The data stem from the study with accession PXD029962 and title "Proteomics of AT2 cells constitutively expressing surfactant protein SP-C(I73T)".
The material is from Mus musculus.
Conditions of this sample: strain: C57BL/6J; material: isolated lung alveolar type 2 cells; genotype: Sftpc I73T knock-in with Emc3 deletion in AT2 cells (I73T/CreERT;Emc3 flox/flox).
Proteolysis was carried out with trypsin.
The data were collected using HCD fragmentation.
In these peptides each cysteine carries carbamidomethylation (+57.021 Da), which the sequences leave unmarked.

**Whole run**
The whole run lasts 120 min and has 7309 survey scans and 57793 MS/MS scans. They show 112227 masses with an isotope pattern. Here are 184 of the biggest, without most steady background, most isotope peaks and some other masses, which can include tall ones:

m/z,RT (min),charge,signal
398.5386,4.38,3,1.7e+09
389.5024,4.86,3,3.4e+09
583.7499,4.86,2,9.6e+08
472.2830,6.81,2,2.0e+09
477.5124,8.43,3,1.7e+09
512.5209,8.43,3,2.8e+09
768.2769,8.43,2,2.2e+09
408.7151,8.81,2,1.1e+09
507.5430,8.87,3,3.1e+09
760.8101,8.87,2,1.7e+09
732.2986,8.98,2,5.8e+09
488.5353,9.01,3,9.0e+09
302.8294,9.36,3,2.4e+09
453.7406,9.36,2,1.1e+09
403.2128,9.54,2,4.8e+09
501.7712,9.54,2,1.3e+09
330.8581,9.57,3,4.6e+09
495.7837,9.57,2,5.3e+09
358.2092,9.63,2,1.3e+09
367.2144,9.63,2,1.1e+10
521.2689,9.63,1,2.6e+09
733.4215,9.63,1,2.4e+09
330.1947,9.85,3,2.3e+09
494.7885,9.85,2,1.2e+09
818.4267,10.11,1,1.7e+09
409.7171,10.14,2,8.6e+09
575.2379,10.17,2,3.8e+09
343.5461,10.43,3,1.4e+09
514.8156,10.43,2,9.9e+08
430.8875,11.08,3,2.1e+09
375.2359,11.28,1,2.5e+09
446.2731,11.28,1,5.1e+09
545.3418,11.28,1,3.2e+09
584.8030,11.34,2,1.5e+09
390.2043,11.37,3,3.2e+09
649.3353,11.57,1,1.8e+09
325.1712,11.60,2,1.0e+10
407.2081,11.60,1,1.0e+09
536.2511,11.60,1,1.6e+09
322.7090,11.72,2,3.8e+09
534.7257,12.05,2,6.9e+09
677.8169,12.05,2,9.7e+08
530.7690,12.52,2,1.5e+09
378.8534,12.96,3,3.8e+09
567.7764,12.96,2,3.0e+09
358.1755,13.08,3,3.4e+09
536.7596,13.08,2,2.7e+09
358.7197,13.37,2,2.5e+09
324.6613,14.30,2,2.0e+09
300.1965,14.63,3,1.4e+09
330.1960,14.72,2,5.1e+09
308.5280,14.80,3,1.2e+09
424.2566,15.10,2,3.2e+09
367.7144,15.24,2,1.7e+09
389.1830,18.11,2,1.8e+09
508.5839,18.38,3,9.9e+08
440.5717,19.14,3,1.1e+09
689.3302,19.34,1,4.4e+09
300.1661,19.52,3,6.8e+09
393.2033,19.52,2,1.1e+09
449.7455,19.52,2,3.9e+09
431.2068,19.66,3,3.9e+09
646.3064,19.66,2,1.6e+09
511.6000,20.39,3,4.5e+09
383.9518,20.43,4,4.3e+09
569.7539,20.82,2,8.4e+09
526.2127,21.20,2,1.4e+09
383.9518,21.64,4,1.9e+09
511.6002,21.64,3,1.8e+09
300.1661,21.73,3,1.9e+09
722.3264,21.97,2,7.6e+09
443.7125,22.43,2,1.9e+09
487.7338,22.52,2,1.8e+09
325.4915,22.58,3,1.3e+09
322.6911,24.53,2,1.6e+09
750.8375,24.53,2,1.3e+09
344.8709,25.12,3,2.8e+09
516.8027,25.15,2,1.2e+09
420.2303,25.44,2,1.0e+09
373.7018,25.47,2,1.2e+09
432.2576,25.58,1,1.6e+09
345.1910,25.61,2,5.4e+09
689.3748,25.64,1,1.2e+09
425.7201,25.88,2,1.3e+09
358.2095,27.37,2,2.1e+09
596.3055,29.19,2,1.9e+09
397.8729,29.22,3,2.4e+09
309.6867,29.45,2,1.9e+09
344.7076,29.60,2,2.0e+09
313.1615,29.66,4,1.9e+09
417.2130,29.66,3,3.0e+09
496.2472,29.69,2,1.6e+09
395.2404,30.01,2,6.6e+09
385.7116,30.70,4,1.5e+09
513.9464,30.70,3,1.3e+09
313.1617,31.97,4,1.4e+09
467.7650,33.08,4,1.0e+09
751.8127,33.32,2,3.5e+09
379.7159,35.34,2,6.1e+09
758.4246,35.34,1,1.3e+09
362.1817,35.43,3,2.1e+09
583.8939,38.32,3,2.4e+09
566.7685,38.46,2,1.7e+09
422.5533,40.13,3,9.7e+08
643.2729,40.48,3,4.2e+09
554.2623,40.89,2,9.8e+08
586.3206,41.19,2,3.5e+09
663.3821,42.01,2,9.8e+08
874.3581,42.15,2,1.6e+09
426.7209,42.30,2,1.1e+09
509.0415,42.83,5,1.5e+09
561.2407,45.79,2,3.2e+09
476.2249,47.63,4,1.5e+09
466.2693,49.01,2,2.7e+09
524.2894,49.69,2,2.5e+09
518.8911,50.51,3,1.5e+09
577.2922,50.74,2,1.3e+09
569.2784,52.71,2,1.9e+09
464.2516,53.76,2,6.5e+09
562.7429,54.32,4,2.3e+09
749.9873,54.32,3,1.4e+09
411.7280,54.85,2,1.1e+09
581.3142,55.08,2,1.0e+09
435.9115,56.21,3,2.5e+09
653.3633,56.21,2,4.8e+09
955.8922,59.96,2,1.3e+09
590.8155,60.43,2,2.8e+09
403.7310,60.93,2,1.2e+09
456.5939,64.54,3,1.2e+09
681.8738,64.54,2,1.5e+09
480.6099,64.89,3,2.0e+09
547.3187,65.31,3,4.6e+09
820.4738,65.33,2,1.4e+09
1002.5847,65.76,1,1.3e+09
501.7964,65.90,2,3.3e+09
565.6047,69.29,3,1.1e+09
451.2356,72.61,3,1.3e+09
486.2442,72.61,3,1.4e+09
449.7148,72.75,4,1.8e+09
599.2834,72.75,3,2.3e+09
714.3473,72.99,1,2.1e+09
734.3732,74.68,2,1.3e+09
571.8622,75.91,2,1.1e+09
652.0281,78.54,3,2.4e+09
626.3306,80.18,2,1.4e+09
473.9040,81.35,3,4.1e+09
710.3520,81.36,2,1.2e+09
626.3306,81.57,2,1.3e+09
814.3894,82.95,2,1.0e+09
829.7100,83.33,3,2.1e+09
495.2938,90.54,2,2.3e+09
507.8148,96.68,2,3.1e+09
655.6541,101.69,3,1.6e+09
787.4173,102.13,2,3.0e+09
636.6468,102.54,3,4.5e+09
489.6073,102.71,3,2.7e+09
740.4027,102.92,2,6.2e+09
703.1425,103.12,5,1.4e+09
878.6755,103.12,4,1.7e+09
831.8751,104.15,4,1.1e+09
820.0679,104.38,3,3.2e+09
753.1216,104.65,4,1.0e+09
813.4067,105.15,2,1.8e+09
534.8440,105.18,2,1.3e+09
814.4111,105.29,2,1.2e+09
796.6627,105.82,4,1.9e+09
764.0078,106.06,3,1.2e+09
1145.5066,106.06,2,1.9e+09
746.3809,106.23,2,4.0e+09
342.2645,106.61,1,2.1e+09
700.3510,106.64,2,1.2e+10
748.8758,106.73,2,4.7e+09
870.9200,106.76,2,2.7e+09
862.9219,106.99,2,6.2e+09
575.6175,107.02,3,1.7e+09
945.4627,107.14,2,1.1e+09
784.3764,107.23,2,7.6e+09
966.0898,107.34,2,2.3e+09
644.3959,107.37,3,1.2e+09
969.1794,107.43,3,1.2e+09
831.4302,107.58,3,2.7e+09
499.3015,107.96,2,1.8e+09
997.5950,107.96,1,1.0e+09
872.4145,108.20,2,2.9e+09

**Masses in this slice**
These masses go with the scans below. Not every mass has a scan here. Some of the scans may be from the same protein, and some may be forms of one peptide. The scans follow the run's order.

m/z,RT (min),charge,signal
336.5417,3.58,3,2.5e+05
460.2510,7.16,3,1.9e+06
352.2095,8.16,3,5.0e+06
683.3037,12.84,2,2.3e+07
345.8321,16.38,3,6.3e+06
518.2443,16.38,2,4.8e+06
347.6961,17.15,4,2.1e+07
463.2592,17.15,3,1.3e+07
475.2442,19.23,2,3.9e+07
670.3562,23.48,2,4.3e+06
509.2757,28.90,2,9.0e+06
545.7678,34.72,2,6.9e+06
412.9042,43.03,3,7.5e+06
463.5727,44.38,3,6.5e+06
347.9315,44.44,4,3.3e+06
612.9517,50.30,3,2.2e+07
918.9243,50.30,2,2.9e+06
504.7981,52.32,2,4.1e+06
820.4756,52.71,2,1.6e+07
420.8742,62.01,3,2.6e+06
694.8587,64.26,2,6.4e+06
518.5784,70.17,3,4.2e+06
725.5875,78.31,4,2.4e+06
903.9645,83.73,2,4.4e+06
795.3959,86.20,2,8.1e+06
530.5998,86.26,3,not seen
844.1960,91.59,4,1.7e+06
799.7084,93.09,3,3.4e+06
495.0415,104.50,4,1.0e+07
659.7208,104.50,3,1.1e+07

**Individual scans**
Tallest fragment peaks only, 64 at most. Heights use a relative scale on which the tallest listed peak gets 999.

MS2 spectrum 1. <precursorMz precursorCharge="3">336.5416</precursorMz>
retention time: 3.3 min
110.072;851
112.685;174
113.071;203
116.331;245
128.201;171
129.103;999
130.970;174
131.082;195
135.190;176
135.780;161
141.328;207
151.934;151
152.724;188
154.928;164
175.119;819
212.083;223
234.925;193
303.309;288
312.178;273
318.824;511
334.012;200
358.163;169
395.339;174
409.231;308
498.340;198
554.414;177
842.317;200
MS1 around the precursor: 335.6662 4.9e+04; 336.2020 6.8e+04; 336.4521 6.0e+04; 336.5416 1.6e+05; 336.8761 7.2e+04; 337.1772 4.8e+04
Explained peaks:
| m/z | ion |
|---|---|
| 175.12 | y(1) +R |
| 312.18 | y(2) +H |
| 409.23 | y(3) +P |
| 129.10 | b(2)++ +KK |
| 110.07 | H immonium |
Leading candidate: KKLMPPHR with an M+1 precursor, probability 65%; or another sequence or form, probability 35%
From: PAX-interacting protein 1 (Paxip1, Q6NZQ4), if the peptide is right

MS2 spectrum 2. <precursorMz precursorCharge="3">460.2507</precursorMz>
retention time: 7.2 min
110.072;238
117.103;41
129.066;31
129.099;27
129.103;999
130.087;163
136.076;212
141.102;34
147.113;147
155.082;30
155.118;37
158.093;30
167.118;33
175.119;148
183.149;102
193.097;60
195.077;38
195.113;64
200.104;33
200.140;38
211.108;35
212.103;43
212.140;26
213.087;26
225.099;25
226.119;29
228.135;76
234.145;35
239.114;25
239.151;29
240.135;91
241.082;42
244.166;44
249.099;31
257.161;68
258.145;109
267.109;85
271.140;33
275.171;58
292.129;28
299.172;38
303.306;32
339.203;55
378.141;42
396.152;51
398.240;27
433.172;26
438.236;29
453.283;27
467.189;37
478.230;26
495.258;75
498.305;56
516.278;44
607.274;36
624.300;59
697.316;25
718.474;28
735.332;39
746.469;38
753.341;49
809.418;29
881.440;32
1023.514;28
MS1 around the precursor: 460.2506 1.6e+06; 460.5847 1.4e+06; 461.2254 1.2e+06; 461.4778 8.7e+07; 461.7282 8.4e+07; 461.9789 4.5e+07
Explained peaks:
| m/z | ion |
|---|---|
| 147.11 | y(1) +K |
| 275.17 | y(2) +Q |
| 438.24 | y(3) +Y |
| 495.26 | y(4) +G |
| 624.30 | y(5) +E |
| 753.34 | y(6) +E |
| 881.44 | y(7) +K |
| 1023.51 | y(9) +AA |
| 498.31 | b(5) |
| 129.10 | y(1)-H2O |
| 130.09 | y(1)-NH3 |
| 257.16 | y(2)-H2O |
| 258.15 | y(2)-NH3 |
| 211.11 | y(3)-NH3++ |
| 478.23 | y(4)-NH3 |
| 607.27 | y(5)-NH3 |
| 735.33 | y(6)-H2O |
| 339.20 | b(3)-NH3 |
| 271.14 | int. QAA |
| 299.17 | int. VQA |
| 136.08 | Y immonium |
Leading candidate: KVQAAKEEGYQK, probability 95%
From: Centrosomal protein of 83 kDa (Cep83, Q9D5R3)

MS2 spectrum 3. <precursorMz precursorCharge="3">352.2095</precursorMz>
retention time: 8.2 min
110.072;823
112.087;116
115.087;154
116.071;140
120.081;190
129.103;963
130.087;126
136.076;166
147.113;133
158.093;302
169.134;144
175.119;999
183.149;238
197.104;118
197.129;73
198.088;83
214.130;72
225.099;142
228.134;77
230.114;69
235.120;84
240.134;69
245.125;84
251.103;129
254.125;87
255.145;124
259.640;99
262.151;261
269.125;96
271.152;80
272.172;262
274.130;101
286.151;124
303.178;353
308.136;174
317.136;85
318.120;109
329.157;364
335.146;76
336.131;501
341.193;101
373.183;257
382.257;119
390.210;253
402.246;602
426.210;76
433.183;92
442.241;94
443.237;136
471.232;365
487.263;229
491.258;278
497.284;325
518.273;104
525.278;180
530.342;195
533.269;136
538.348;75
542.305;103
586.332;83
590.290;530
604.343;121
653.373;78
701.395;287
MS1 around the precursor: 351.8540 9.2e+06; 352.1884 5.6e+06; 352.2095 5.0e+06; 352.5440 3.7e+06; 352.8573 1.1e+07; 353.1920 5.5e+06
Explained peaks:
| m/z | ion |
|---|---|
| 175.12 | y(1) +R |
| 303.18 | y(2) +Q |
| 402.25 | y(3) +V |
| 530.34 | y(4) +K |
| 329.16 | b(3) +DGR |
| 426.21 | b(4) +P |
| 525.28 | b(5) +V |
| 653.37 | b(6) +K |
| 158.09 | y(1)-NH3 |
| 286.15 | y(2)-NH3 |
| 497.28 | a(5) |
| 112.09 | R-NH3 immonium |
Leading candidate: DGRPVKVQR, probability 99%
From: N-acylglucosamine 2-epimerase (Renbp, P82343)

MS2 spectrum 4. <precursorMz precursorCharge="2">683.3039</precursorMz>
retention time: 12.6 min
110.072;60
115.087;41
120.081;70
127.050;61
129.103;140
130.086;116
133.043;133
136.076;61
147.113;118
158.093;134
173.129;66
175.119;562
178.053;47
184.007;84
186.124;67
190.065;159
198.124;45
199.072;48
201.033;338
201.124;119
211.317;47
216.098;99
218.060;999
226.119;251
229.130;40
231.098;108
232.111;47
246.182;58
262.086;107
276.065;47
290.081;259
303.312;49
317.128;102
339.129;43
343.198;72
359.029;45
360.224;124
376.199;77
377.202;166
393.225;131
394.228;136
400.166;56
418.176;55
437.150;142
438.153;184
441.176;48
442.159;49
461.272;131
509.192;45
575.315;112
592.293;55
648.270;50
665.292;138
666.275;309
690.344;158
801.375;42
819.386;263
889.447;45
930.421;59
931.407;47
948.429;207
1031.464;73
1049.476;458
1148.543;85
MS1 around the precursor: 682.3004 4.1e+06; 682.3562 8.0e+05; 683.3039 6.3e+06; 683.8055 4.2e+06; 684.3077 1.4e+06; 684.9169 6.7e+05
Explained peaks:
| m/z | ion |
|---|---|
| 147.11 | y(1) +K |
| 246.18 | y(2) +V |
| 360.22 | y(3) +N |
| 461.27 | y(4) +T |
| 575.32 | y(5) +N |
| 690.34 | y(6) +D |
| 819.39 | y(7) +E |
| 948.43 | y(8) +E |
| 1049.48 | y(9) +T |
| 1148.54 | y(10) +V |
| 218.06 | b(2) +GC |
| 317.13 | b(3) +V |
| 418.18 | b(4) +T |
| 129.10 | y(1)-H2O |
| 130.09 | y(1)-NH3 |
| 343.20 | y(3)-NH3 |
| 801.38 | y(7)-H2O |
| 930.42 | y(8)-H2O |
| 931.41 | y(8)-NH3 |
| 1031.46 | y(9)-H2O |
| 400.17 | b(4)-H2O |
| 190.07 | a(2) |
| 173.13 | int. VT-CO |
| 201.12 | int. VT |
| 216.10 | int. NT |
| 231.10 | int. TE |
| 133.04 | C(cam) immonium |
Leading candidate: GCVTEEDNTNVK, probability 99%
From: Ral GTPase-activating protein subunit alpha-2 (Ralgapa2, A3KGS3)

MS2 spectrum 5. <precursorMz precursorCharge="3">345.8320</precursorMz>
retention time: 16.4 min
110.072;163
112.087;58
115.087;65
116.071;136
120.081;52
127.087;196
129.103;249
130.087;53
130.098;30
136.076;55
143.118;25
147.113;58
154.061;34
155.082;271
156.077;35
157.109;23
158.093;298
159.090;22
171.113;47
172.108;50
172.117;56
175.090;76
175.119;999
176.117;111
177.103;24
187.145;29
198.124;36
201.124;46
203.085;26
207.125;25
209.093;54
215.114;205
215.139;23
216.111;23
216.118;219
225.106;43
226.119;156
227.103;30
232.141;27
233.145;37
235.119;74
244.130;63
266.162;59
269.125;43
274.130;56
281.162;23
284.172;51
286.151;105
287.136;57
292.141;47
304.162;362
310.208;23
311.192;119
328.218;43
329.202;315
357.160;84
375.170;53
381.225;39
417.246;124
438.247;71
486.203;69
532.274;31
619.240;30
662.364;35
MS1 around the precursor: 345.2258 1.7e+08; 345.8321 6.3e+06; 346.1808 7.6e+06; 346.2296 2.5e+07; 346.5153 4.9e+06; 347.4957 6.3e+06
Explained peaks:
| m/z | ion |
|---|---|
| 175.12 | y(1) +R |
| 304.16 | y(2) +E |
| 417.25 | y(3) +I |
| 532.27 | y(4) +D |
| 244.13 | b(2) +DK |
| 375.17 | b(3) +M |
| 619.24 | b(5) +ED |
| 157.11 | y(1)-H2O |
| 158.09 | y(1)-NH3 |
| 286.15 | y(2)-H2O |
| 287.14 | y(2)-NH3 |
| 226.12 | b(2)-H2O |
| 227.10 | b(2)-NH3 |
| 357.16 | b(3)-H2O |
| 486.20 | b(4)-H2O |
| 112.09 | R-NH3 immonium |
Leading candidate: DKMEDIER, probability 99%
From: Structural maintenance of chromosomes protein 3 (Smc3, Q9CW03)

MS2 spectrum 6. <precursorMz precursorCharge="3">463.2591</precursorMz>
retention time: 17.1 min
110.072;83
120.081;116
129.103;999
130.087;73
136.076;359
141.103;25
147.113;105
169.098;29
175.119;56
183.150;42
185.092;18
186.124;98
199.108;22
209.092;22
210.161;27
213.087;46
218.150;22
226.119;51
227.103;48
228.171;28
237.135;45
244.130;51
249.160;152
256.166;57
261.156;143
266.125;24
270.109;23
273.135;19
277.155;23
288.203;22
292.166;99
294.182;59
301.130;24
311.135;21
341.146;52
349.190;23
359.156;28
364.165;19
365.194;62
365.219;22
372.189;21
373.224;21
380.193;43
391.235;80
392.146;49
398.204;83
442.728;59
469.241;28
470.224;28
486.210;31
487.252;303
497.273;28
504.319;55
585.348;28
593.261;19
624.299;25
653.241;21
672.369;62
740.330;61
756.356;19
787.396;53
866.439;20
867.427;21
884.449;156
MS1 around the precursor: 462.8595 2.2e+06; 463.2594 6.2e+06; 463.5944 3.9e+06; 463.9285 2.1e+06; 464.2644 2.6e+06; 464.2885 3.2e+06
Explained peaks:
| m/z | ion |
|---|---|
| 147.11 | y(1) +K |
| 261.16 | y(2) +N |
| 487.25 | y(4) +PE |
| 244.13 | y(4)++ |
| 672.37 | y(6) +GK |
| 787.40 | y(7) +D |
| 884.45 | y(8) +P |
| 442.73 | y(8)++ |
| 277.16 | b(2) +LY |
| 504.32 | b(4) +KV |
| 129.10 | y(1)-H2O |
| 130.09 | y(1)-NH3 |
| 372.19 | y(3)-H2O |
| 469.24 | y(4)-H2O |
| 470.22 | y(4)-NH3 |
| 866.44 | y(8)-H2O |
| 867.43 | y(8)-NH3 |
| 249.16 | a(2) |
| 270.11 | int. PDG |
| 341.15 | int. PEN |
| 391.24 | int. YKV |
| 398.20 | int. PDGK |
| 624.30 | int. PDGKPE |
| 136.08 | Y immonium |
Leading candidate: LYKVPDGKPENK, probability 99%
From: Inorganic pyrophosphatase 2, mitochondrial (Ppa2, Q91VM9)

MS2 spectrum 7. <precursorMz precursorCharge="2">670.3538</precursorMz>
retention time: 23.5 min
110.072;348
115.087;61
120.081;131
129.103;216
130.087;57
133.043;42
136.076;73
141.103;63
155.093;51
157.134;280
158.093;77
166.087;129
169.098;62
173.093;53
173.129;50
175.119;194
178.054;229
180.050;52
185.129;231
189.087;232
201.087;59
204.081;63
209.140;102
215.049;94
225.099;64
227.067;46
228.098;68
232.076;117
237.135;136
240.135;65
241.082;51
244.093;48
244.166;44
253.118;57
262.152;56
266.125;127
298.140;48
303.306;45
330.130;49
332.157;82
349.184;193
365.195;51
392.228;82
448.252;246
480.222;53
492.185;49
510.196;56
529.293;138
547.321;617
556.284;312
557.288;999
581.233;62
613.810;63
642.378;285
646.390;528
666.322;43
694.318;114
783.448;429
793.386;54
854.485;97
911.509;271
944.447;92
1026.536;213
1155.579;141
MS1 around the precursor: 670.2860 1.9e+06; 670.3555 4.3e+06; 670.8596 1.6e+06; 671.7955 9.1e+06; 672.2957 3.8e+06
Explained peaks:
| m/z | ion |
|---|---|
| 175.12 | y(1) +R |
| 262.15 | y(2) +S |
| 349.18 | y(3) +S |
| 448.25 | y(4) +V |
| 547.32 | y(5) +V |
| 646.39 | y(6) +V |
| 783.45 | y(7) +H |
| 392.23 | y(7)++ |
| 854.49 | y(8) +A |
| 911.51 | y(9) +G |
| 1026.54 | y(10) +D |
| 1155.58 | y(11) +E |
| 613.81 | y(12)++ +A |
| 185.13 | b(2) +LA |
| 694.32 | b(7) |
| 793.39 | b(8) +V |
| 158.09 | y(1)-NH3 |
| 332.16 | y(3)-NH3 |
| 157.13 | a(2) |
| 666.32 | a(7) |
| 173.09 | int. AE-CO |
| 201.09 | int. AE |
| 209.14 | int. HV-CO |
| 237.14 | int. HV |
| 244.09 | int. DGA |
| 266.13 | int. GAH |
| 365.20 | int. GAHV |
| 110.07 | H immonium |
Leading candidate: LAEDGAHVVVSSR, probability 99%
From: Dehydrogenase/reductase SDR family member 4 (Dhrs4, Q99LB2)

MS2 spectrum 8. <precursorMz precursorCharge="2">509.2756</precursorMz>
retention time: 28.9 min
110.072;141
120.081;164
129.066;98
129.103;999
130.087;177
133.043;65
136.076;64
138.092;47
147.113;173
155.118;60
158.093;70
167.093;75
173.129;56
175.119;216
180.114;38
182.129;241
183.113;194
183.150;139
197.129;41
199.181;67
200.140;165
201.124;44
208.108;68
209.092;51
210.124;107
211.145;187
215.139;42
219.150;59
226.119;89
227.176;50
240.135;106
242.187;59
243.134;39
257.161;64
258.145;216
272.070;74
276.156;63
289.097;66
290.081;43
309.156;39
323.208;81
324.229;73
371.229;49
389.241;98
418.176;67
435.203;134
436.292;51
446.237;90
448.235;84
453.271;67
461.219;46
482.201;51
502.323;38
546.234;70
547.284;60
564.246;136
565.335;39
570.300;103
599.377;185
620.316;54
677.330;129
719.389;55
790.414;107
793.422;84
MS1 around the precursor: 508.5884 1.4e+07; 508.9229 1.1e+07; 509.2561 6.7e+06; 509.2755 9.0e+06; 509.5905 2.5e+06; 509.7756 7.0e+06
Explained peaks:
| m/z | ion |
|---|---|
| 147.11 | y(1) +K |
| 435.20 | y(3) +CQ |
| 564.25 | y(4) +E |
| 677.33 | y(5) +L |
| 790.41 | y(6) +L |
| 129.10 | y(1)-H2O |
| 130.09 | y(1)-NH3 |
| 257.16 | y(2)-H2O |
| 258.15 | y(2)-NH3 |
| 418.18 | y(3)-NH3 |
| 546.23 | y(4)-H2O |
| 210.12 | b(2)-H2O |
| 323.21 | b(3)-H2O |
| 436.29 | b(4)-H2O |
| 565.34 | b(5)-H2O |
| 200.14 | a(2) |
| 133.04 | C(cam) immonium |
Leading candidate: QVLLECQK, probability 99%
From: Nesprin-2 (Syne2, Q6ZWQ0)

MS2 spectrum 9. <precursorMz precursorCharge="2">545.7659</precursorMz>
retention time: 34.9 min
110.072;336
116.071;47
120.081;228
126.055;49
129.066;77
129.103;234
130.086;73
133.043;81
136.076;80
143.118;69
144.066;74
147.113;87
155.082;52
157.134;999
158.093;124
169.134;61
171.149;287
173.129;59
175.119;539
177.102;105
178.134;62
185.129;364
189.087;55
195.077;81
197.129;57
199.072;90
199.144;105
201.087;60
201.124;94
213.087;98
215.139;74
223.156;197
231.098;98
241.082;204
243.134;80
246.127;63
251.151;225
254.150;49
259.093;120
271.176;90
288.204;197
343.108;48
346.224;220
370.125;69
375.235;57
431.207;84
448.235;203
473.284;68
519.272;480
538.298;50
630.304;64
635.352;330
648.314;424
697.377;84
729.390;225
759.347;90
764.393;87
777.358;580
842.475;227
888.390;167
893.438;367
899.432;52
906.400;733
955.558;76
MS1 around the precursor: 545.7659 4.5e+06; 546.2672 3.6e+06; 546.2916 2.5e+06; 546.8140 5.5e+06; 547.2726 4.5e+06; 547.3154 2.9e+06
Explained peaks:
| m/z | ion |
|---|---|
| 175.12 | y(1) +R |
| 288.20 | y(2) +L |
| 448.24 | y(3) +C |
| 519.27 | y(4) +A |
| 648.31 | y(5) +E |
| 777.36 | y(6) +E |
| 906.40 | y(7) +E |
| 185.13 | b(2) +AL |
| 158.09 | y(1)-NH3 |
| 271.18 | y(2)-NH3 |
| 431.21 | y(3)-NH3 |
| 630.30 | y(5)-H2O |
| 759.35 | y(6)-H2O |
| 888.39 | y(7)-H2O |
| 157.13 | a(2) |
| 201.09 | int. EA |
| 215.14 | int. LE-CO |
| 231.10 | int. EE-CO |
| 241.08 | int. EE-H2O |
| 243.13 | int. LE |
| 259.09 | int. EE |
| 133.04 | C(cam) immonium |
Leading candidate: ALEEEACLR, probability 99%
From: Nesprin-2 (Syne2, Q6ZWQ0)

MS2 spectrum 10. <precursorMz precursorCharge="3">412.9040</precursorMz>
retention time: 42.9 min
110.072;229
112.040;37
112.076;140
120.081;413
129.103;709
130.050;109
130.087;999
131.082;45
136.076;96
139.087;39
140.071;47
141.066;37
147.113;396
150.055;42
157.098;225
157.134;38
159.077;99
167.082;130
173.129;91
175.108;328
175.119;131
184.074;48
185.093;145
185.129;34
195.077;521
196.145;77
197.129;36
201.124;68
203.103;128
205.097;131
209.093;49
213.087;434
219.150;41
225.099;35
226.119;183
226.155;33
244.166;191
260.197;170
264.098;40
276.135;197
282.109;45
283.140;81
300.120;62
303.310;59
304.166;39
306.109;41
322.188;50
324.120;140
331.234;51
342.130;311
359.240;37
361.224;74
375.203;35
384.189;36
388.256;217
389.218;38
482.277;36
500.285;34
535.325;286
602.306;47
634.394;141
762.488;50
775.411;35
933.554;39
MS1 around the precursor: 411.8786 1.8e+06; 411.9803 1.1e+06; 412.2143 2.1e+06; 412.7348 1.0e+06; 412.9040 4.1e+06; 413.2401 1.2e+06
Explained peaks:
| m/z | ion |
|---|---|
| 147.11 | y(1) +K |
| 260.20 | y(2) +L |
| 331.23 | y(3) +A |
| 388.26 | y(4) +G |
| 535.33 | y(5) +F |
| 634.39 | y(6) +V |
| 762.49 | y(7) +K |
| 933.55 | y(9) +GN |
| 203.10 | b(2) +TT |
| 129.10 | y(1)-H2O |
| 130.09 | y(1)-NH3 |
| 185.09 | b(2)-H2O |
| 175.11 | a(2) |
| 276.14 | int. FGA |
| 304.17 | int. VFG |
| 375.20 | int. VFGA |
| 389.22 | int. FGAL |
| 120.08 | F immonium |
Leading candidate: TTTGNKVFGALK, probability 99%
From: Large ribosomal subunit protein uL18 (Rpl5, P47962)

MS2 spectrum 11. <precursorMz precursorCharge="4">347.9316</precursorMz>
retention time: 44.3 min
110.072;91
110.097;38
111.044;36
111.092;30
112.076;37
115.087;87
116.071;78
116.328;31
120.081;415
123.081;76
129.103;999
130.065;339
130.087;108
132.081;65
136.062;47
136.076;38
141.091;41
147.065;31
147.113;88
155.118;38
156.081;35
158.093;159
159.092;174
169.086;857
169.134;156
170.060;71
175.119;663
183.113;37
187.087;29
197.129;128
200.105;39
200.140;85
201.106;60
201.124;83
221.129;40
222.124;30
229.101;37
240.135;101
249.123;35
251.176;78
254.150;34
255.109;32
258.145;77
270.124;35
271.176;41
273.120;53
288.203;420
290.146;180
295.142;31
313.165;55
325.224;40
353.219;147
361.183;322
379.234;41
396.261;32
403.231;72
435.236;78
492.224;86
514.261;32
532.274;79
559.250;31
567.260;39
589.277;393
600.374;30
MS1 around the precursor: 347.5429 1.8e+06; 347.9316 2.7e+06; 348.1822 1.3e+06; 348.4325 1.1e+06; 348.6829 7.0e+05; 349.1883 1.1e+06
Explained peaks:
| m/z | ion |
|---|---|
| 175.12 | y(1) +R |
| 290.15 | y(2) +D |
| 361.18 | y(3) +A |
| 492.22 | y(4) +M |
| 589.28 | y(5) +P |
| 295.14 | y(5)++ |
| 258.15 | b(2) +KE |
| 559.25 | b(4) +WD |
| 158.09 | y(1)-NH3 |
| 273.12 | y(2)-NH3 |
| 240.14 | b(2)-H2O |
| 159.09 | W immonium |
Leading candidate: KEWDLKPMADR, probability 99%
From: Delta-1-pyrroline-5-carboxylate dehydrogenase, mitochondrial (Aldh4a1, Q8CHT0)

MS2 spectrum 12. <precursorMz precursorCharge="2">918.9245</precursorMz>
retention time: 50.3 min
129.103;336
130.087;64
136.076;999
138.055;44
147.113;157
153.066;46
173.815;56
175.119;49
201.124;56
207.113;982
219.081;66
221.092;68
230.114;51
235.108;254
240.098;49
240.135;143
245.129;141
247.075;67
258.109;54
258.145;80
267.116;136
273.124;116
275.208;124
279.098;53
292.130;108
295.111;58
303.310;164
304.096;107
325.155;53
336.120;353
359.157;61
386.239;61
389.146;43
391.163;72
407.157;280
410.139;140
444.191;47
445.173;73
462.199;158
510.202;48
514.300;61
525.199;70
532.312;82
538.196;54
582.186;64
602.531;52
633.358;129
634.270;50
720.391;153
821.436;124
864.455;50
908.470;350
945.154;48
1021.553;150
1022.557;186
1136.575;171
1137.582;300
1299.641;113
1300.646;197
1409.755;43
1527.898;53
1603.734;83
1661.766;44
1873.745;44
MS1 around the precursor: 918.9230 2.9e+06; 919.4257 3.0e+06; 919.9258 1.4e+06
Explained peaks:
| m/z | ion |
|---|---|
| 147.11 | y(1) +K |
| 275.21 | y(2) +K |
| 532.31 | y(4) +QE |
| 633.36 | y(5) +T |
| 720.39 | y(6) +S |
| 821.44 | y(7) +T |
| 908.47 | y(8) +S |
| 1021.55 | y(9) +L |
| 1136.58 | y(10) +D |
| 1299.64 | y(11) +Y |
| 235.11 | b(2) +AY |
| 292.13 | b(3) +G |
| 407.16 | b(4) +D |
| 538.20 | b(5) +M |
| 129.10 | y(1)-H2O |
| 130.09 | y(1)-NH3 |
| 386.24 | y(3)-H2O |
| 514.30 | y(4)-H2O |
| 389.15 | b(4)-H2O |
| 207.11 | a(2) |
| 510.20 | a(5) |
| 201.12 | int. LS |
| 219.08 | int. DM-CO |
| 221.09 | int. YG |
| 230.11 | int. TQ |
| 240.10 | int. QE-H2O |
| 240.14 | int. EK-H2O |
| 247.08 | int. DM |
| 258.11 | int. QE |
| 258.15 | int. EK |
| 267.12 | int. MY-CO |
| 279.10 | int. YD |
| 295.11 | int. MY |
| 304.10 | int. GDM |
| 336.12 | int. YGD |
| 359.16 | int. TQE |
| 410.14 | int. DMY |
| 136.08 | Y immonium |
| 1022.56 | y(9) isotope |
Leading candidate: AYGDMYDLSTSTQEKK, probability 99%
From: Regulator of microtubule dynamics protein 2 (Rmdn2, Q8BSE0)

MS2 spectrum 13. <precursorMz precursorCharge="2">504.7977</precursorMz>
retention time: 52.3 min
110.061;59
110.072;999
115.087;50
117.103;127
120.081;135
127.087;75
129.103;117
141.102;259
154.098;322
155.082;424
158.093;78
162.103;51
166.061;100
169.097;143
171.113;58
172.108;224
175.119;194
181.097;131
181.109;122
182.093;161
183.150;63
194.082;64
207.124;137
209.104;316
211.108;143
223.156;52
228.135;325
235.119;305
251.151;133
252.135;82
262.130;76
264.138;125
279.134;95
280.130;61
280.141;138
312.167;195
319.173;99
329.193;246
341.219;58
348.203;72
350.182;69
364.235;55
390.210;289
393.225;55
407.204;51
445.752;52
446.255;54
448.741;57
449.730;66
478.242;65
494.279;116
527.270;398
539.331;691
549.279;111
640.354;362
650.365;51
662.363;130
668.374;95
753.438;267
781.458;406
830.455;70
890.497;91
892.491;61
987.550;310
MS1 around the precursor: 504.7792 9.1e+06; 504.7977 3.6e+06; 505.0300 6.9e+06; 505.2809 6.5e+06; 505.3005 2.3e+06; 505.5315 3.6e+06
Explained peaks:
| m/z | ion |
|---|---|
| 175.12 | y(1) +R |
| 329.19 | y(3) +PG |
| 539.33 | y(5) +PI |
| 668.37 | y(6) +E |
| 781.46 | y(7) +L |
| 228.14 | b(2) +VQ |
| 341.22 | b(3) +L |
| 158.09 | y(1)-NH3 |
| 312.17 | y(3)-NH3 |
| 650.37 | y(6)-H2O |
| 892.49 | y(8)-NH3 |
| 446.26 | y(8)-H2O++ |
| 211.11 | b(2)-NH3 |
Leading candidate: VQLEPIPGR, probability 99%
From: Deoxyguanosine kinase, mitochondrial (Dguok, Q9QX60)

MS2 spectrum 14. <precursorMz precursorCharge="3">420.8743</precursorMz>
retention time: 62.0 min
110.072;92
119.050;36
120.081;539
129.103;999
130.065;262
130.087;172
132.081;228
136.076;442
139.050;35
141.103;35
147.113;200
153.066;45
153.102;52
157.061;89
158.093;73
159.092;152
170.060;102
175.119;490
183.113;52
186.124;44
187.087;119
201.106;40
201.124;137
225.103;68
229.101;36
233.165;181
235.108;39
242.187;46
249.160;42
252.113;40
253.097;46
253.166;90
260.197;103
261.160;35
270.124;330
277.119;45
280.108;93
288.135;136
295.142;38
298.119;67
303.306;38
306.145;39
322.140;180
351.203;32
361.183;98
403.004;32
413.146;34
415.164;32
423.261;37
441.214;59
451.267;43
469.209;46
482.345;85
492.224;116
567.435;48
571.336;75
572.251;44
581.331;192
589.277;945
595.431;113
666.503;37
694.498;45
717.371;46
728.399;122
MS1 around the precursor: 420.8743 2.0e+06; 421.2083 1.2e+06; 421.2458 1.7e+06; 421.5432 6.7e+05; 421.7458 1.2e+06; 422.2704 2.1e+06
Against scan 11, this peptide measures about 128.10 Da lighter. Recurring here: scan 11's y(1), y(3), y(4), y(5) and y(5)++.
Explained peaks:
| m/z | ion |
|---|---|
| 175.12 | y(1) +R |
| 361.18 | y(3) +AD |
| 492.22 | y(4) +M |
| 589.28 | y(5) +P |
| 295.14 | y(5)++ |
| 717.37 | y(6) +K |
| 158.09 | y(1)-NH3 |
| 572.25 | y(5)-NH3 |
| 298.12 | b(2)-H2O |
| 413.15 | b(3)-H2O |
| 288.14 | a(2) |
| 415.16 | int. PMAD |
| 159.09 | W immonium |
Leading candidate: EWDLKPMADR, probability 99%
From: Delta-1-pyrroline-5-carboxylate dehydrogenase, mitochondrial (Aldh4a1, Q8CHT0)

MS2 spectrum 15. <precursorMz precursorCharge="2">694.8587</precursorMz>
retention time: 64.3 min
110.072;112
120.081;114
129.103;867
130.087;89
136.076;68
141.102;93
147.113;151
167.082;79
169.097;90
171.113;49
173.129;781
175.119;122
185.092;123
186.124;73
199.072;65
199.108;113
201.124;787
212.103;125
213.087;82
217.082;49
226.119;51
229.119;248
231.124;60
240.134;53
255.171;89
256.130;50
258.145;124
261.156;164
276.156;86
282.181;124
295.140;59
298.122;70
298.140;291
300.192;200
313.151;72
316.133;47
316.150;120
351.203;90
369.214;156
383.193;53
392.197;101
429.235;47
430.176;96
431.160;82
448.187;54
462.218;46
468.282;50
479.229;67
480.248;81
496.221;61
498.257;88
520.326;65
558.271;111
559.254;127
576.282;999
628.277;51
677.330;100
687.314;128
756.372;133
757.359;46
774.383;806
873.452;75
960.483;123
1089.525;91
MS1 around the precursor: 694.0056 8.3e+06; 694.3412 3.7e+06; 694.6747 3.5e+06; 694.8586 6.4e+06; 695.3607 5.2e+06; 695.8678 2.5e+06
Explained peaks:
| m/z | ion |
|---|---|
| 147.11 | y(1) +K |
| 261.16 | y(2) +N |
| 392.20 | y(3) +M |
| 479.23 | y(4) +S |
| 576.28 | y(5) +P |
| 677.33 | y(6) +T |
| 774.38 | y(7) +P |
| 873.45 | y(8) +V |
| 960.48 | y(9) +S |
| 1089.53 | y(10) +E |
| 201.12 | b(2) +SL |
| 300.19 | b(3) +V |
| 429.24 | b(4) +E |
| 129.10 | y(1)-H2O |
| 130.09 | y(1)-NH3 |
| 558.27 | y(5)-H2O |
| 559.25 | y(5)-NH3 |
| 756.37 | y(7)-H2O |
| 757.36 | y(7)-NH3 |
| 282.18 | b(3)-H2O |
| 498.26 | b(5)-H2O |
| 173.13 | a(2) |
| 167.08 | int. PS-H2O |
| 171.11 | int. PT-CO |
| 185.09 | int. PS |
| 199.07 | int. ES-H2O |
| 199.11 | int. PT |
| 217.08 | int. ES |
| 229.12 | int. VE |
| 298.12 | int. PSM-H2O |
| 298.14 | int. VES-H2O |
| 316.13 | int. PSM |
| 316.15 | int. VES |
| 383.19 | int. PTPS |
| 430.18 | int. PSMN |
| 628.28 | int. PTPSMN |
Leading candidate: SLVESVPTPSMNK, probability 99%
From: Inorganic pyrophosphatase 2, mitochondrial (Ppa2, Q91VM9)

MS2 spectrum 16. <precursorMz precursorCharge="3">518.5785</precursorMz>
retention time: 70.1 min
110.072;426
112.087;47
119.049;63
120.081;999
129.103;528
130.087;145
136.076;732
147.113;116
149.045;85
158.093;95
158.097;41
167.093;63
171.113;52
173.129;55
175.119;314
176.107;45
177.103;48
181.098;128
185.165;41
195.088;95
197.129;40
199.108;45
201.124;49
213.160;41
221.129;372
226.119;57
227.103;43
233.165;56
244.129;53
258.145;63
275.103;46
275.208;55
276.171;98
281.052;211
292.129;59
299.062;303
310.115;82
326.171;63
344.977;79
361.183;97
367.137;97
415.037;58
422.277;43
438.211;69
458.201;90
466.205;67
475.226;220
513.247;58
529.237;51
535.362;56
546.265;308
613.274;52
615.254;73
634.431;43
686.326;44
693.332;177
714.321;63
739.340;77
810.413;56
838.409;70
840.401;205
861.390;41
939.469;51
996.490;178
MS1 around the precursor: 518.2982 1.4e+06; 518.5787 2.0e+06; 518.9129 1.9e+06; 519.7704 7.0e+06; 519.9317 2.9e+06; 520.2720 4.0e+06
Explained peaks:
| m/z | ion |
|---|---|
| 175.12 | y(1) +R |
| 361.18 | y(3) +GE |
| 181.10 | y(3)++ |
| 475.23 | y(4) +N |
| 546.27 | y(5) +A |
| 693.33 | y(6) +F |
| 840.40 | y(7) +F |
| 939.47 | y(8) +V |
| 996.49 | y(9) +G |
| 615.25 | b(6) |
| 714.32 | b(7) +V |
| 861.39 | b(8) +F |
| 158.09 | y(1)-NH3 |
| 458.20 | y(4)-NH3 |
| 529.24 | y(5)-NH3 |
| 221.13 | a(2) |
| 686.33 | a(7) |
| 167.09 | int. GH-CO |
| 195.09 | int. GH |
| 310.12 | int. DGH |
| 367.14 | int. DGHG |
| 110.07 | H immonium |
| 112.09 | R-NH3 immonium |
| 120.08 | F immonium |
Leading candidate: TFDGHGVFFANGER, probability 99%
From: Cytochrome P450 2S1 (Cyp2s1, Q9DBX6)

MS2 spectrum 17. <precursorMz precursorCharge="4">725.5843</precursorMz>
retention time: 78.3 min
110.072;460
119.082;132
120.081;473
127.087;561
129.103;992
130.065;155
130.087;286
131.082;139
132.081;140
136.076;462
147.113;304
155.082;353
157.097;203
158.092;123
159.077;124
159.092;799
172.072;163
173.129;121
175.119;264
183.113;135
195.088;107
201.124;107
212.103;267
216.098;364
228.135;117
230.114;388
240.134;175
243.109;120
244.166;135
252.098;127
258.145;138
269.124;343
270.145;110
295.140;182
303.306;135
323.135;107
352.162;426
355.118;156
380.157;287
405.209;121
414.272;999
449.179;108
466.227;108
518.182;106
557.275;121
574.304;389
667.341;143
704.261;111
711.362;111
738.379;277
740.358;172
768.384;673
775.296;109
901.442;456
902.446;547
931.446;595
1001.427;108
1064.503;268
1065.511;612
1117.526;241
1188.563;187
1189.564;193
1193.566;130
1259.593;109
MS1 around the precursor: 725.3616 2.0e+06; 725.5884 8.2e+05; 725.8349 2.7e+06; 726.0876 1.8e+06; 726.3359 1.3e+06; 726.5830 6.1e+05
Explained peaks:
| m/z | ion |
|---|---|
| 147.11 | y(1) +K |
| 414.27 | y(4) +PGL |
| 574.30 | y(5) +C |
| 711.36 | y(6) +H |
| 768.38 | y(7) +G |
| 931.45 | y(8) +Y |
| 466.23 | y(8)++ |
| 1117.53 | y(9) +W |
| 1188.56 | y(10) +A |
| 1259.59 | y(11) +A |
| 155.08 | b(2) +GP |
| 269.12 | b(3) +N |
| 129.10 | y(1)-H2O |
| 130.09 | y(1)-NH3 |
| 557.28 | y(5)-NH3 |
| 252.10 | b(3)-NH3 |
| 380.16 | b(5)-NH3 |
| 127.09 | a(2) |
| 131.08 | int. AS-CO |
| 159.08 | int. AS |
| 172.07 | int. NG |
| 195.09 | int. GH |
| 212.10 | int. PN |
| 216.10 | int. SQ |
| 228.14 | int. AGV |
| 230.11 | int. ASA |
| 243.11 | int. NGA |
| 355.12 | int. GHC |
| 518.18 | int. YGHC |
| 110.07 | H immonium |
| 120.08 | F immonium |
| 136.08 | Y immonium |
| 159.09 | W immonium |
| 1189.56 | y(10) isotope |
Leading candidate: GPNGASAGVAAQHSQCFAAWYGHCPGLK, probability 90%
From: Pyruvate dehydrogenase E1 component subunit beta, mitochondrial (Pdhb, Q9D051)
Further peaks fit a co-eluting peptide: GVTQYYAYVTER/2 at m/z 725.36, with b(2) 157.10, y(1) 175.12, b(3) 258.15, y(3) 405.21, y(5) 667.34, y(6) 738.38, y(7) 901.44, y(8) 1064.50

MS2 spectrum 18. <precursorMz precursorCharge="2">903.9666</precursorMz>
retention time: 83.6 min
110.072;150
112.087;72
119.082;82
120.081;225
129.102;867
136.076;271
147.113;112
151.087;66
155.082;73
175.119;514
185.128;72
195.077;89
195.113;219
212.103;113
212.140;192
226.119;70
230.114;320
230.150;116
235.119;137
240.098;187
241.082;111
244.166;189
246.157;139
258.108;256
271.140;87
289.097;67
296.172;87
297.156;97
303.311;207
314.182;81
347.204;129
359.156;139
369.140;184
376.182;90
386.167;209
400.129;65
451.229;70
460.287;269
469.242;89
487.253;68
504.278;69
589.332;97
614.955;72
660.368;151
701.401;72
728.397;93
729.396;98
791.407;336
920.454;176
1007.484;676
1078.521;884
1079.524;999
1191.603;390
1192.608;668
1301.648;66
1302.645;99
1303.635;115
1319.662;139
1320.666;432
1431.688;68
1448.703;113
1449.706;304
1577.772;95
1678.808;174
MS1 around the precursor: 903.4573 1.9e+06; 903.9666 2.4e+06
Explained peaks: none made
Leading candidate: not identified

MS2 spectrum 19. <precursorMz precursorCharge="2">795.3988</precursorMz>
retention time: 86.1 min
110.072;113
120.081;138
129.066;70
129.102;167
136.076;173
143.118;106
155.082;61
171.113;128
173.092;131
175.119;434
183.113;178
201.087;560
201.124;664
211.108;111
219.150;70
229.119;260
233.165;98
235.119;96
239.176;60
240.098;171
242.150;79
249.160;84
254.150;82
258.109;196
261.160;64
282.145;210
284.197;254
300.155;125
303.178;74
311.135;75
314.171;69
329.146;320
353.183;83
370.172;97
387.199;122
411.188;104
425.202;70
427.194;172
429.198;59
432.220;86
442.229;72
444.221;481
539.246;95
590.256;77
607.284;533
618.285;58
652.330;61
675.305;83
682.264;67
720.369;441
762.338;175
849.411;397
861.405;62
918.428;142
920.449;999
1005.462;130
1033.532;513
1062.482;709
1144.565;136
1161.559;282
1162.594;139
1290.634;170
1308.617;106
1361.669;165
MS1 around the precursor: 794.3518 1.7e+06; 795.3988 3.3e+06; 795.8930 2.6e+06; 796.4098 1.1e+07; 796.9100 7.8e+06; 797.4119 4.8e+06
Explained peaks:
| m/z | ion |
|---|---|
| 175.12 | y(1) +R |
| 387.20 | y(3) +PD |
| 444.22 | y(4) +G |
| 607.28 | y(5) +Y |
| 720.37 | y(6) +I |
| 849.41 | y(7) +E |
| 920.45 | y(8) +A |
| 1033.53 | y(9) +L |
| 1290.63 | y(11) +EQ |
| 1361.67 | y(12) +A |
| 229.12 | b(2) +EV |
| 300.16 | b(3) +A |
| 429.20 | b(4) +E |
| 370.17 | y(3)-NH3 |
| 427.19 | y(4)-NH3 |
| 590.26 | y(5)-NH3 |
| 1144.57 | y(10)-NH3 |
| 211.11 | b(2)-H2O |
| 282.15 | b(3)-H2O |
| 411.19 | b(4)-H2O |
| 539.25 | b(5)-H2O |
| 652.33 | b(6)-H2O |
| 201.12 | a(2) |
| 143.12 | int. VA-CO |
| 155.08 | int. GP |
| 171.11 | int. VA |
| 173.09 | int. AE-CO |
| 201.09 | int. AE |
| 240.10 | int. EQ-H2O |
| 242.15 | int. QL |
| 258.11 | int. EQ |
| 311.14 | int. AEQ-H2O |
| 314.17 | int. LAE |
| 329.15 | int. AEQ |
| 442.23 | int. AEQL |
| 136.08 | Y immonium |
Leading candidate: EVAEQLAEIYGPDR, probability 99%
From: Dolichol-phosphate mannosyltransferase subunit 1 (Dpm1, O70152)

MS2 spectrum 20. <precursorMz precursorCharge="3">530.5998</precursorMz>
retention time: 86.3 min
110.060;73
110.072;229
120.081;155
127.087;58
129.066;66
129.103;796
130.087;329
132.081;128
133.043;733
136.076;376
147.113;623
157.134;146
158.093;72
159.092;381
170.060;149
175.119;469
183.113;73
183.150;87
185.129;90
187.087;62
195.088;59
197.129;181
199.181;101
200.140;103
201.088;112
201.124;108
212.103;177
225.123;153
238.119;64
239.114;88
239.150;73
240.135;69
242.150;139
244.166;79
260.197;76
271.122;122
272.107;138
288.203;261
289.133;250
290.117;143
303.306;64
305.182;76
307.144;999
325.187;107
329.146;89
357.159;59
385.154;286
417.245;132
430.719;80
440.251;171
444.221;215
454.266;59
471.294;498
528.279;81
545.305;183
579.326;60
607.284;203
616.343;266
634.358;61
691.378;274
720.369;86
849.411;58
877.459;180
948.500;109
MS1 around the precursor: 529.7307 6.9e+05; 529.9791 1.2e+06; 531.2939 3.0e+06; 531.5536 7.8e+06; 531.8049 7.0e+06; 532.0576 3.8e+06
The same neutral mass as scan 19, in a different charge state and at about the same time. Shared peaks include that scan's y(1), y(4), y(5), y(6) and y(7).
Explained peaks:
| m/z | ion |
|---|---|
| 175.12 | y(1) +R |
| 444.22 | y(4) +GPD |
| 607.28 | y(5) +Y |
| 720.37 | y(6) +I |
| 849.41 | y(7) +E |
| 158.09 | y(1)-NH3 |
| 201.12 | a(2) |
| 136.08 | Y immonium |
Leading candidate: EVAEQLAEIYGPDR, probability 90%
From: Dolichol-phosphate mannosyltransferase subunit 1 (Dpm1, O70152)

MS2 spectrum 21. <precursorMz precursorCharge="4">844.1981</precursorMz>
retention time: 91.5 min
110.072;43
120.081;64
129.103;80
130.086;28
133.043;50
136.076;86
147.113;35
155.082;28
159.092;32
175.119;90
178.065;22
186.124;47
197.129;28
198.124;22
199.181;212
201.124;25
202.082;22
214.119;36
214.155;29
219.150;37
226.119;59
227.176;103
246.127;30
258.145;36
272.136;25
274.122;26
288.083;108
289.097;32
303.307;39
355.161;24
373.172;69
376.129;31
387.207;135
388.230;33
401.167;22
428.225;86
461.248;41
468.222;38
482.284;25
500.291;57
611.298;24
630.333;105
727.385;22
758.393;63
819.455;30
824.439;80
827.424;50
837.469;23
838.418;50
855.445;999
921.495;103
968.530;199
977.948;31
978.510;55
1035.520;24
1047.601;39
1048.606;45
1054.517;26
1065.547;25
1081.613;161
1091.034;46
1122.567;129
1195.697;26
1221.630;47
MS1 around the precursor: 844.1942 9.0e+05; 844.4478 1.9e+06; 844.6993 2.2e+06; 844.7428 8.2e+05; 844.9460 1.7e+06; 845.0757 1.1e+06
Explained peaks:
| m/z | ion |
|---|---|
| 175.12 | y(1) +R |
| 388.23 | y(3) +VN |
| 630.33 | y(5) +NQ |
| 758.39 | y(6) +Q |
| 855.45 | y(7) +P |
| 428.23 | y(7)++ |
| 968.53 | y(8) +I |
| 1081.61 | y(9) +I |
| 227.18 | b(2) +II |
| 387.21 | b(3) +C |
| 500.29 | b(4) +I |
| 837.47 | b(7) +LSH |
| 1047.60 | b(9) +PI |
| 272.14 | y(2)-NH3 |
| 838.42 | y(7)-NH3 |
| 1091.03 | y(19)-H2O++ |
| 482.28 | b(4)-H2O |
| 819.46 | b(7)-H2O |
| 199.18 | a(2) |
| 186.12 | int. VN-CO |
| 198.12 | int. PQ-CO |
| 201.12 | int. LS |
| 202.08 | int. NS |
| 214.12 | int. VN |
| 226.12 | int. PQ |
| 246.13 | int. IC-CO |
| 274.12 | int. IC |
| 289.10 | int. CQ |
| 376.13 | int. SCQ |
| 468.22 | int. PQNQ |
| 110.07 | H immonium |
| 133.04 | C(cam) immonium |
| 1048.61 | b(9) isotope |
Leading candidate: IICILSHPIKNTNDANSCQIIIPQNQVNR, probability 90%
From: Rab GDP dissociation inhibitor alpha (Gdi1, P50396)

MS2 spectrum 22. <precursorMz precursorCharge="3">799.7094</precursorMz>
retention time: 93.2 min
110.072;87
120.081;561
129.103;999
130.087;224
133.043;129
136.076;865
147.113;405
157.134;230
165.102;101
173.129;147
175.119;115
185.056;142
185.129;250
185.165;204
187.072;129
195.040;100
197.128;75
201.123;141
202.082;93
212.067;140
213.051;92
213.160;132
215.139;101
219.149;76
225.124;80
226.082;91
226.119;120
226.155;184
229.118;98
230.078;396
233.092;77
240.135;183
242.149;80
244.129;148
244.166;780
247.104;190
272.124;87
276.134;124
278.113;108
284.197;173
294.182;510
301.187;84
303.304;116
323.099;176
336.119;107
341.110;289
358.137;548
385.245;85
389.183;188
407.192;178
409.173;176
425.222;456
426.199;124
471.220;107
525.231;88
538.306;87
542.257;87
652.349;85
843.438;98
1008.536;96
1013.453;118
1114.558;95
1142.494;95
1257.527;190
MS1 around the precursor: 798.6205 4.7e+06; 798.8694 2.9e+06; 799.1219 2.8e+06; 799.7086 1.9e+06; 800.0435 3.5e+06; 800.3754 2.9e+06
Explained peaks:
| m/z | ion |
|---|---|
| 147.11 | y(1) +K |
| 294.18 | y(2) +F |
| 425.22 | y(3) +M |
| 538.31 | y(4) +I |
| 652.35 | y(5) +N |
| 1013.45 | y(8) +SCN |
| 1142.49 | y(9) +E |
| 1257.53 | y(10) +D |
| 230.08 | b(2) +DN |
| 358.14 | b(3) +Q |
| 471.22 | b(4) +L |
| 542.26 | b(5) +A |
| 129.10 | y(1)-H2O |
| 130.09 | y(1)-NH3 |
| 212.07 | b(2)-H2O |
| 213.05 | b(2)-NH3 |
| 341.11 | b(3)-NH3 |
| 525.23 | b(5)-NH3 |
| 202.08 | a(2) |
| 284.20 | int. ALV |
| 120.08 | F immonium |
| 133.04 | C(cam) immonium |
Leading candidate: DNQLALVEEKDESCNNIMFK, probability 99%
From: Interleukin-33 (Il33, Q8BVZ5)

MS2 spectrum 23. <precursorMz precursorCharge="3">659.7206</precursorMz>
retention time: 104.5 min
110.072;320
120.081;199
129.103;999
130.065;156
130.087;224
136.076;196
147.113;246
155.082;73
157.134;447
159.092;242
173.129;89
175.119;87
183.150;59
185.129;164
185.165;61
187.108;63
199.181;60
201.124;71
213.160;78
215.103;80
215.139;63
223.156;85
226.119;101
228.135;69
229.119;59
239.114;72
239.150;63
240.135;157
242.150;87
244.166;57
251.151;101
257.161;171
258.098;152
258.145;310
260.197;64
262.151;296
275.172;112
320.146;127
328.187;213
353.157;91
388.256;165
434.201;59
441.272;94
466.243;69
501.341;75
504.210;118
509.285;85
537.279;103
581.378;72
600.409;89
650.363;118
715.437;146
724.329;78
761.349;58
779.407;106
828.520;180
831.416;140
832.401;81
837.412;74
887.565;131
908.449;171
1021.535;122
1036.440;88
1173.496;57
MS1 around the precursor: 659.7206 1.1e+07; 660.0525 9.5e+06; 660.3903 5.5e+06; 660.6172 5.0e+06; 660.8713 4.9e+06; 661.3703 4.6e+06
Explained peaks:
| m/z | ion |
|---|---|
| 147.11 | y(1) +K |
| 275.17 | y(2) +Q |
| 388.26 | y(3) +L |
| 501.34 | y(4) +L |
| 600.41 | y(5) +V |
| 715.44 | y(6) +D |
| 828.52 | y(7) +L |
| 185.13 | b(2) +AL |
| 537.28 | b(5) +NTH |
| 650.36 | b(6) +I |
| 779.41 | b(7) +E |
| 908.45 | b(8) +E |
| 1021.54 | b(9) +L |
| 129.10 | y(1)-H2O |
| 130.09 | y(1)-NH3 |
| 257.16 | y(2)-H2O |
| 258.15 | y(2)-NH3 |
| 157.13 | a(2) |
| 509.29 | a(5) |
| 328.19 | int. LDV |
| 353.16 | int. NTH |
| 441.27 | int. LDVL |
| 466.24 | int. LNTH |
| 110.07 | H immonium |
Leading candidate: ALNTHIEELKLDVLLQK, probability 99%
From: Regulator of microtubule dynamics protein 2 (Rmdn2, Q8BSE0)

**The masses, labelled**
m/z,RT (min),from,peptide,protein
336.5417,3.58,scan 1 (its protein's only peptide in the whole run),KKLMPPHR with an M+1 precursor (uncertain),"Paxip1, if the peptide is right (rests on one peptide)"
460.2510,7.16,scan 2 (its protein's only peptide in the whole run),KVQAAKEEGYQK,Cep83 (rests on one peptide)
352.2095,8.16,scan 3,DGRPVKVQR,Renbp
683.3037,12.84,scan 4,GCVTEEDNTNVK,Ralgapa2
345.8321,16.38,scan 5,DKMEDIER,Smc3
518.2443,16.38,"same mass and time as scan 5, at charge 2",DKMEDIER,Smc3
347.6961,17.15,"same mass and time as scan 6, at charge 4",LYKVPDGKPENK,Ppa2
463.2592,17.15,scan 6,LYKVPDGKPENK,Ppa2
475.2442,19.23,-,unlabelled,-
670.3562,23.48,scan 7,LAEDGAHVVVSSR,Dhrs4
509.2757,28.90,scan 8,QVLLECQK,Syne2
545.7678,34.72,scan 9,ALEEEACLR,Syne2
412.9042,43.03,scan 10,TTTGNKVFGALK,Rpl5
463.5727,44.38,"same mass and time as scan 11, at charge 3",KEWDLKPMADR,Aldh4a1
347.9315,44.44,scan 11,KEWDLKPMADR,Aldh4a1
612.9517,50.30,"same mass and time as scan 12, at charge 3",AYGDMYDLSTSTQEKK,Rmdn2
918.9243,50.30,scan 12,AYGDMYDLSTSTQEKK,Rmdn2
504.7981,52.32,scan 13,VQLEPIPGR,Dguok
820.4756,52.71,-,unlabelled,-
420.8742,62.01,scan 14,EWDLKPMADR,Aldh4a1
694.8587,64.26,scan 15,SLVESVPTPSMNK,Ppa2
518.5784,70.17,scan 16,TFDGHGVFFANGER,Cyp2s1
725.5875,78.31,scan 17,GPNGASAGVAAQHSQCFAAWYGHCPGLK,Pdhb
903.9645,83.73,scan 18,unlabelled,-
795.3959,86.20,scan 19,EVAEQLAEIYGPDR,Dpm1
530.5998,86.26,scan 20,EVAEQLAEIYGPDR,Dpm1
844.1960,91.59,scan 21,IICILSHPIKNTNDANSCQIIIPQNQVNR,Gdi1
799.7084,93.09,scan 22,DNQLALVEEKDESCNNIMFK,Il33
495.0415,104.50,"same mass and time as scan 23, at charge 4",ALNTHIEELKLDVLLQK,Rmdn2
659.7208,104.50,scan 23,ALNTHIEELKLDVLLQK,Rmdn2

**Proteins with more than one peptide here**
- Scans 6 and 15: 2 peptides of Inorganic pyrophosphatase 2, mitochondrial (Ppa2, Q91VM9). These scans cover residues 235-246 and 304-316 of its 330 residues.
- Scans 8 and 9: 2 peptides of Nesprin-2 (Syne2, Q6ZWQ0). These scans cover residues 4807-4815 and 6682-6689 of its 6874 residues.
- Scans 11 and 14: 2 peptides of Delta-1-pyrroline-5-carboxylate dehydrogenase, mitochondrial (Aldh4a1, Q8CHT0). These scans cover residues 113-123 of its 562 residues.
- Scans 12 and 23: 2 peptides of Regulator of microtubule dynamics protein 2 (Rmdn2, Q8BSE0). These scans cover residues 169-185 and 223-238 of its 410 residues.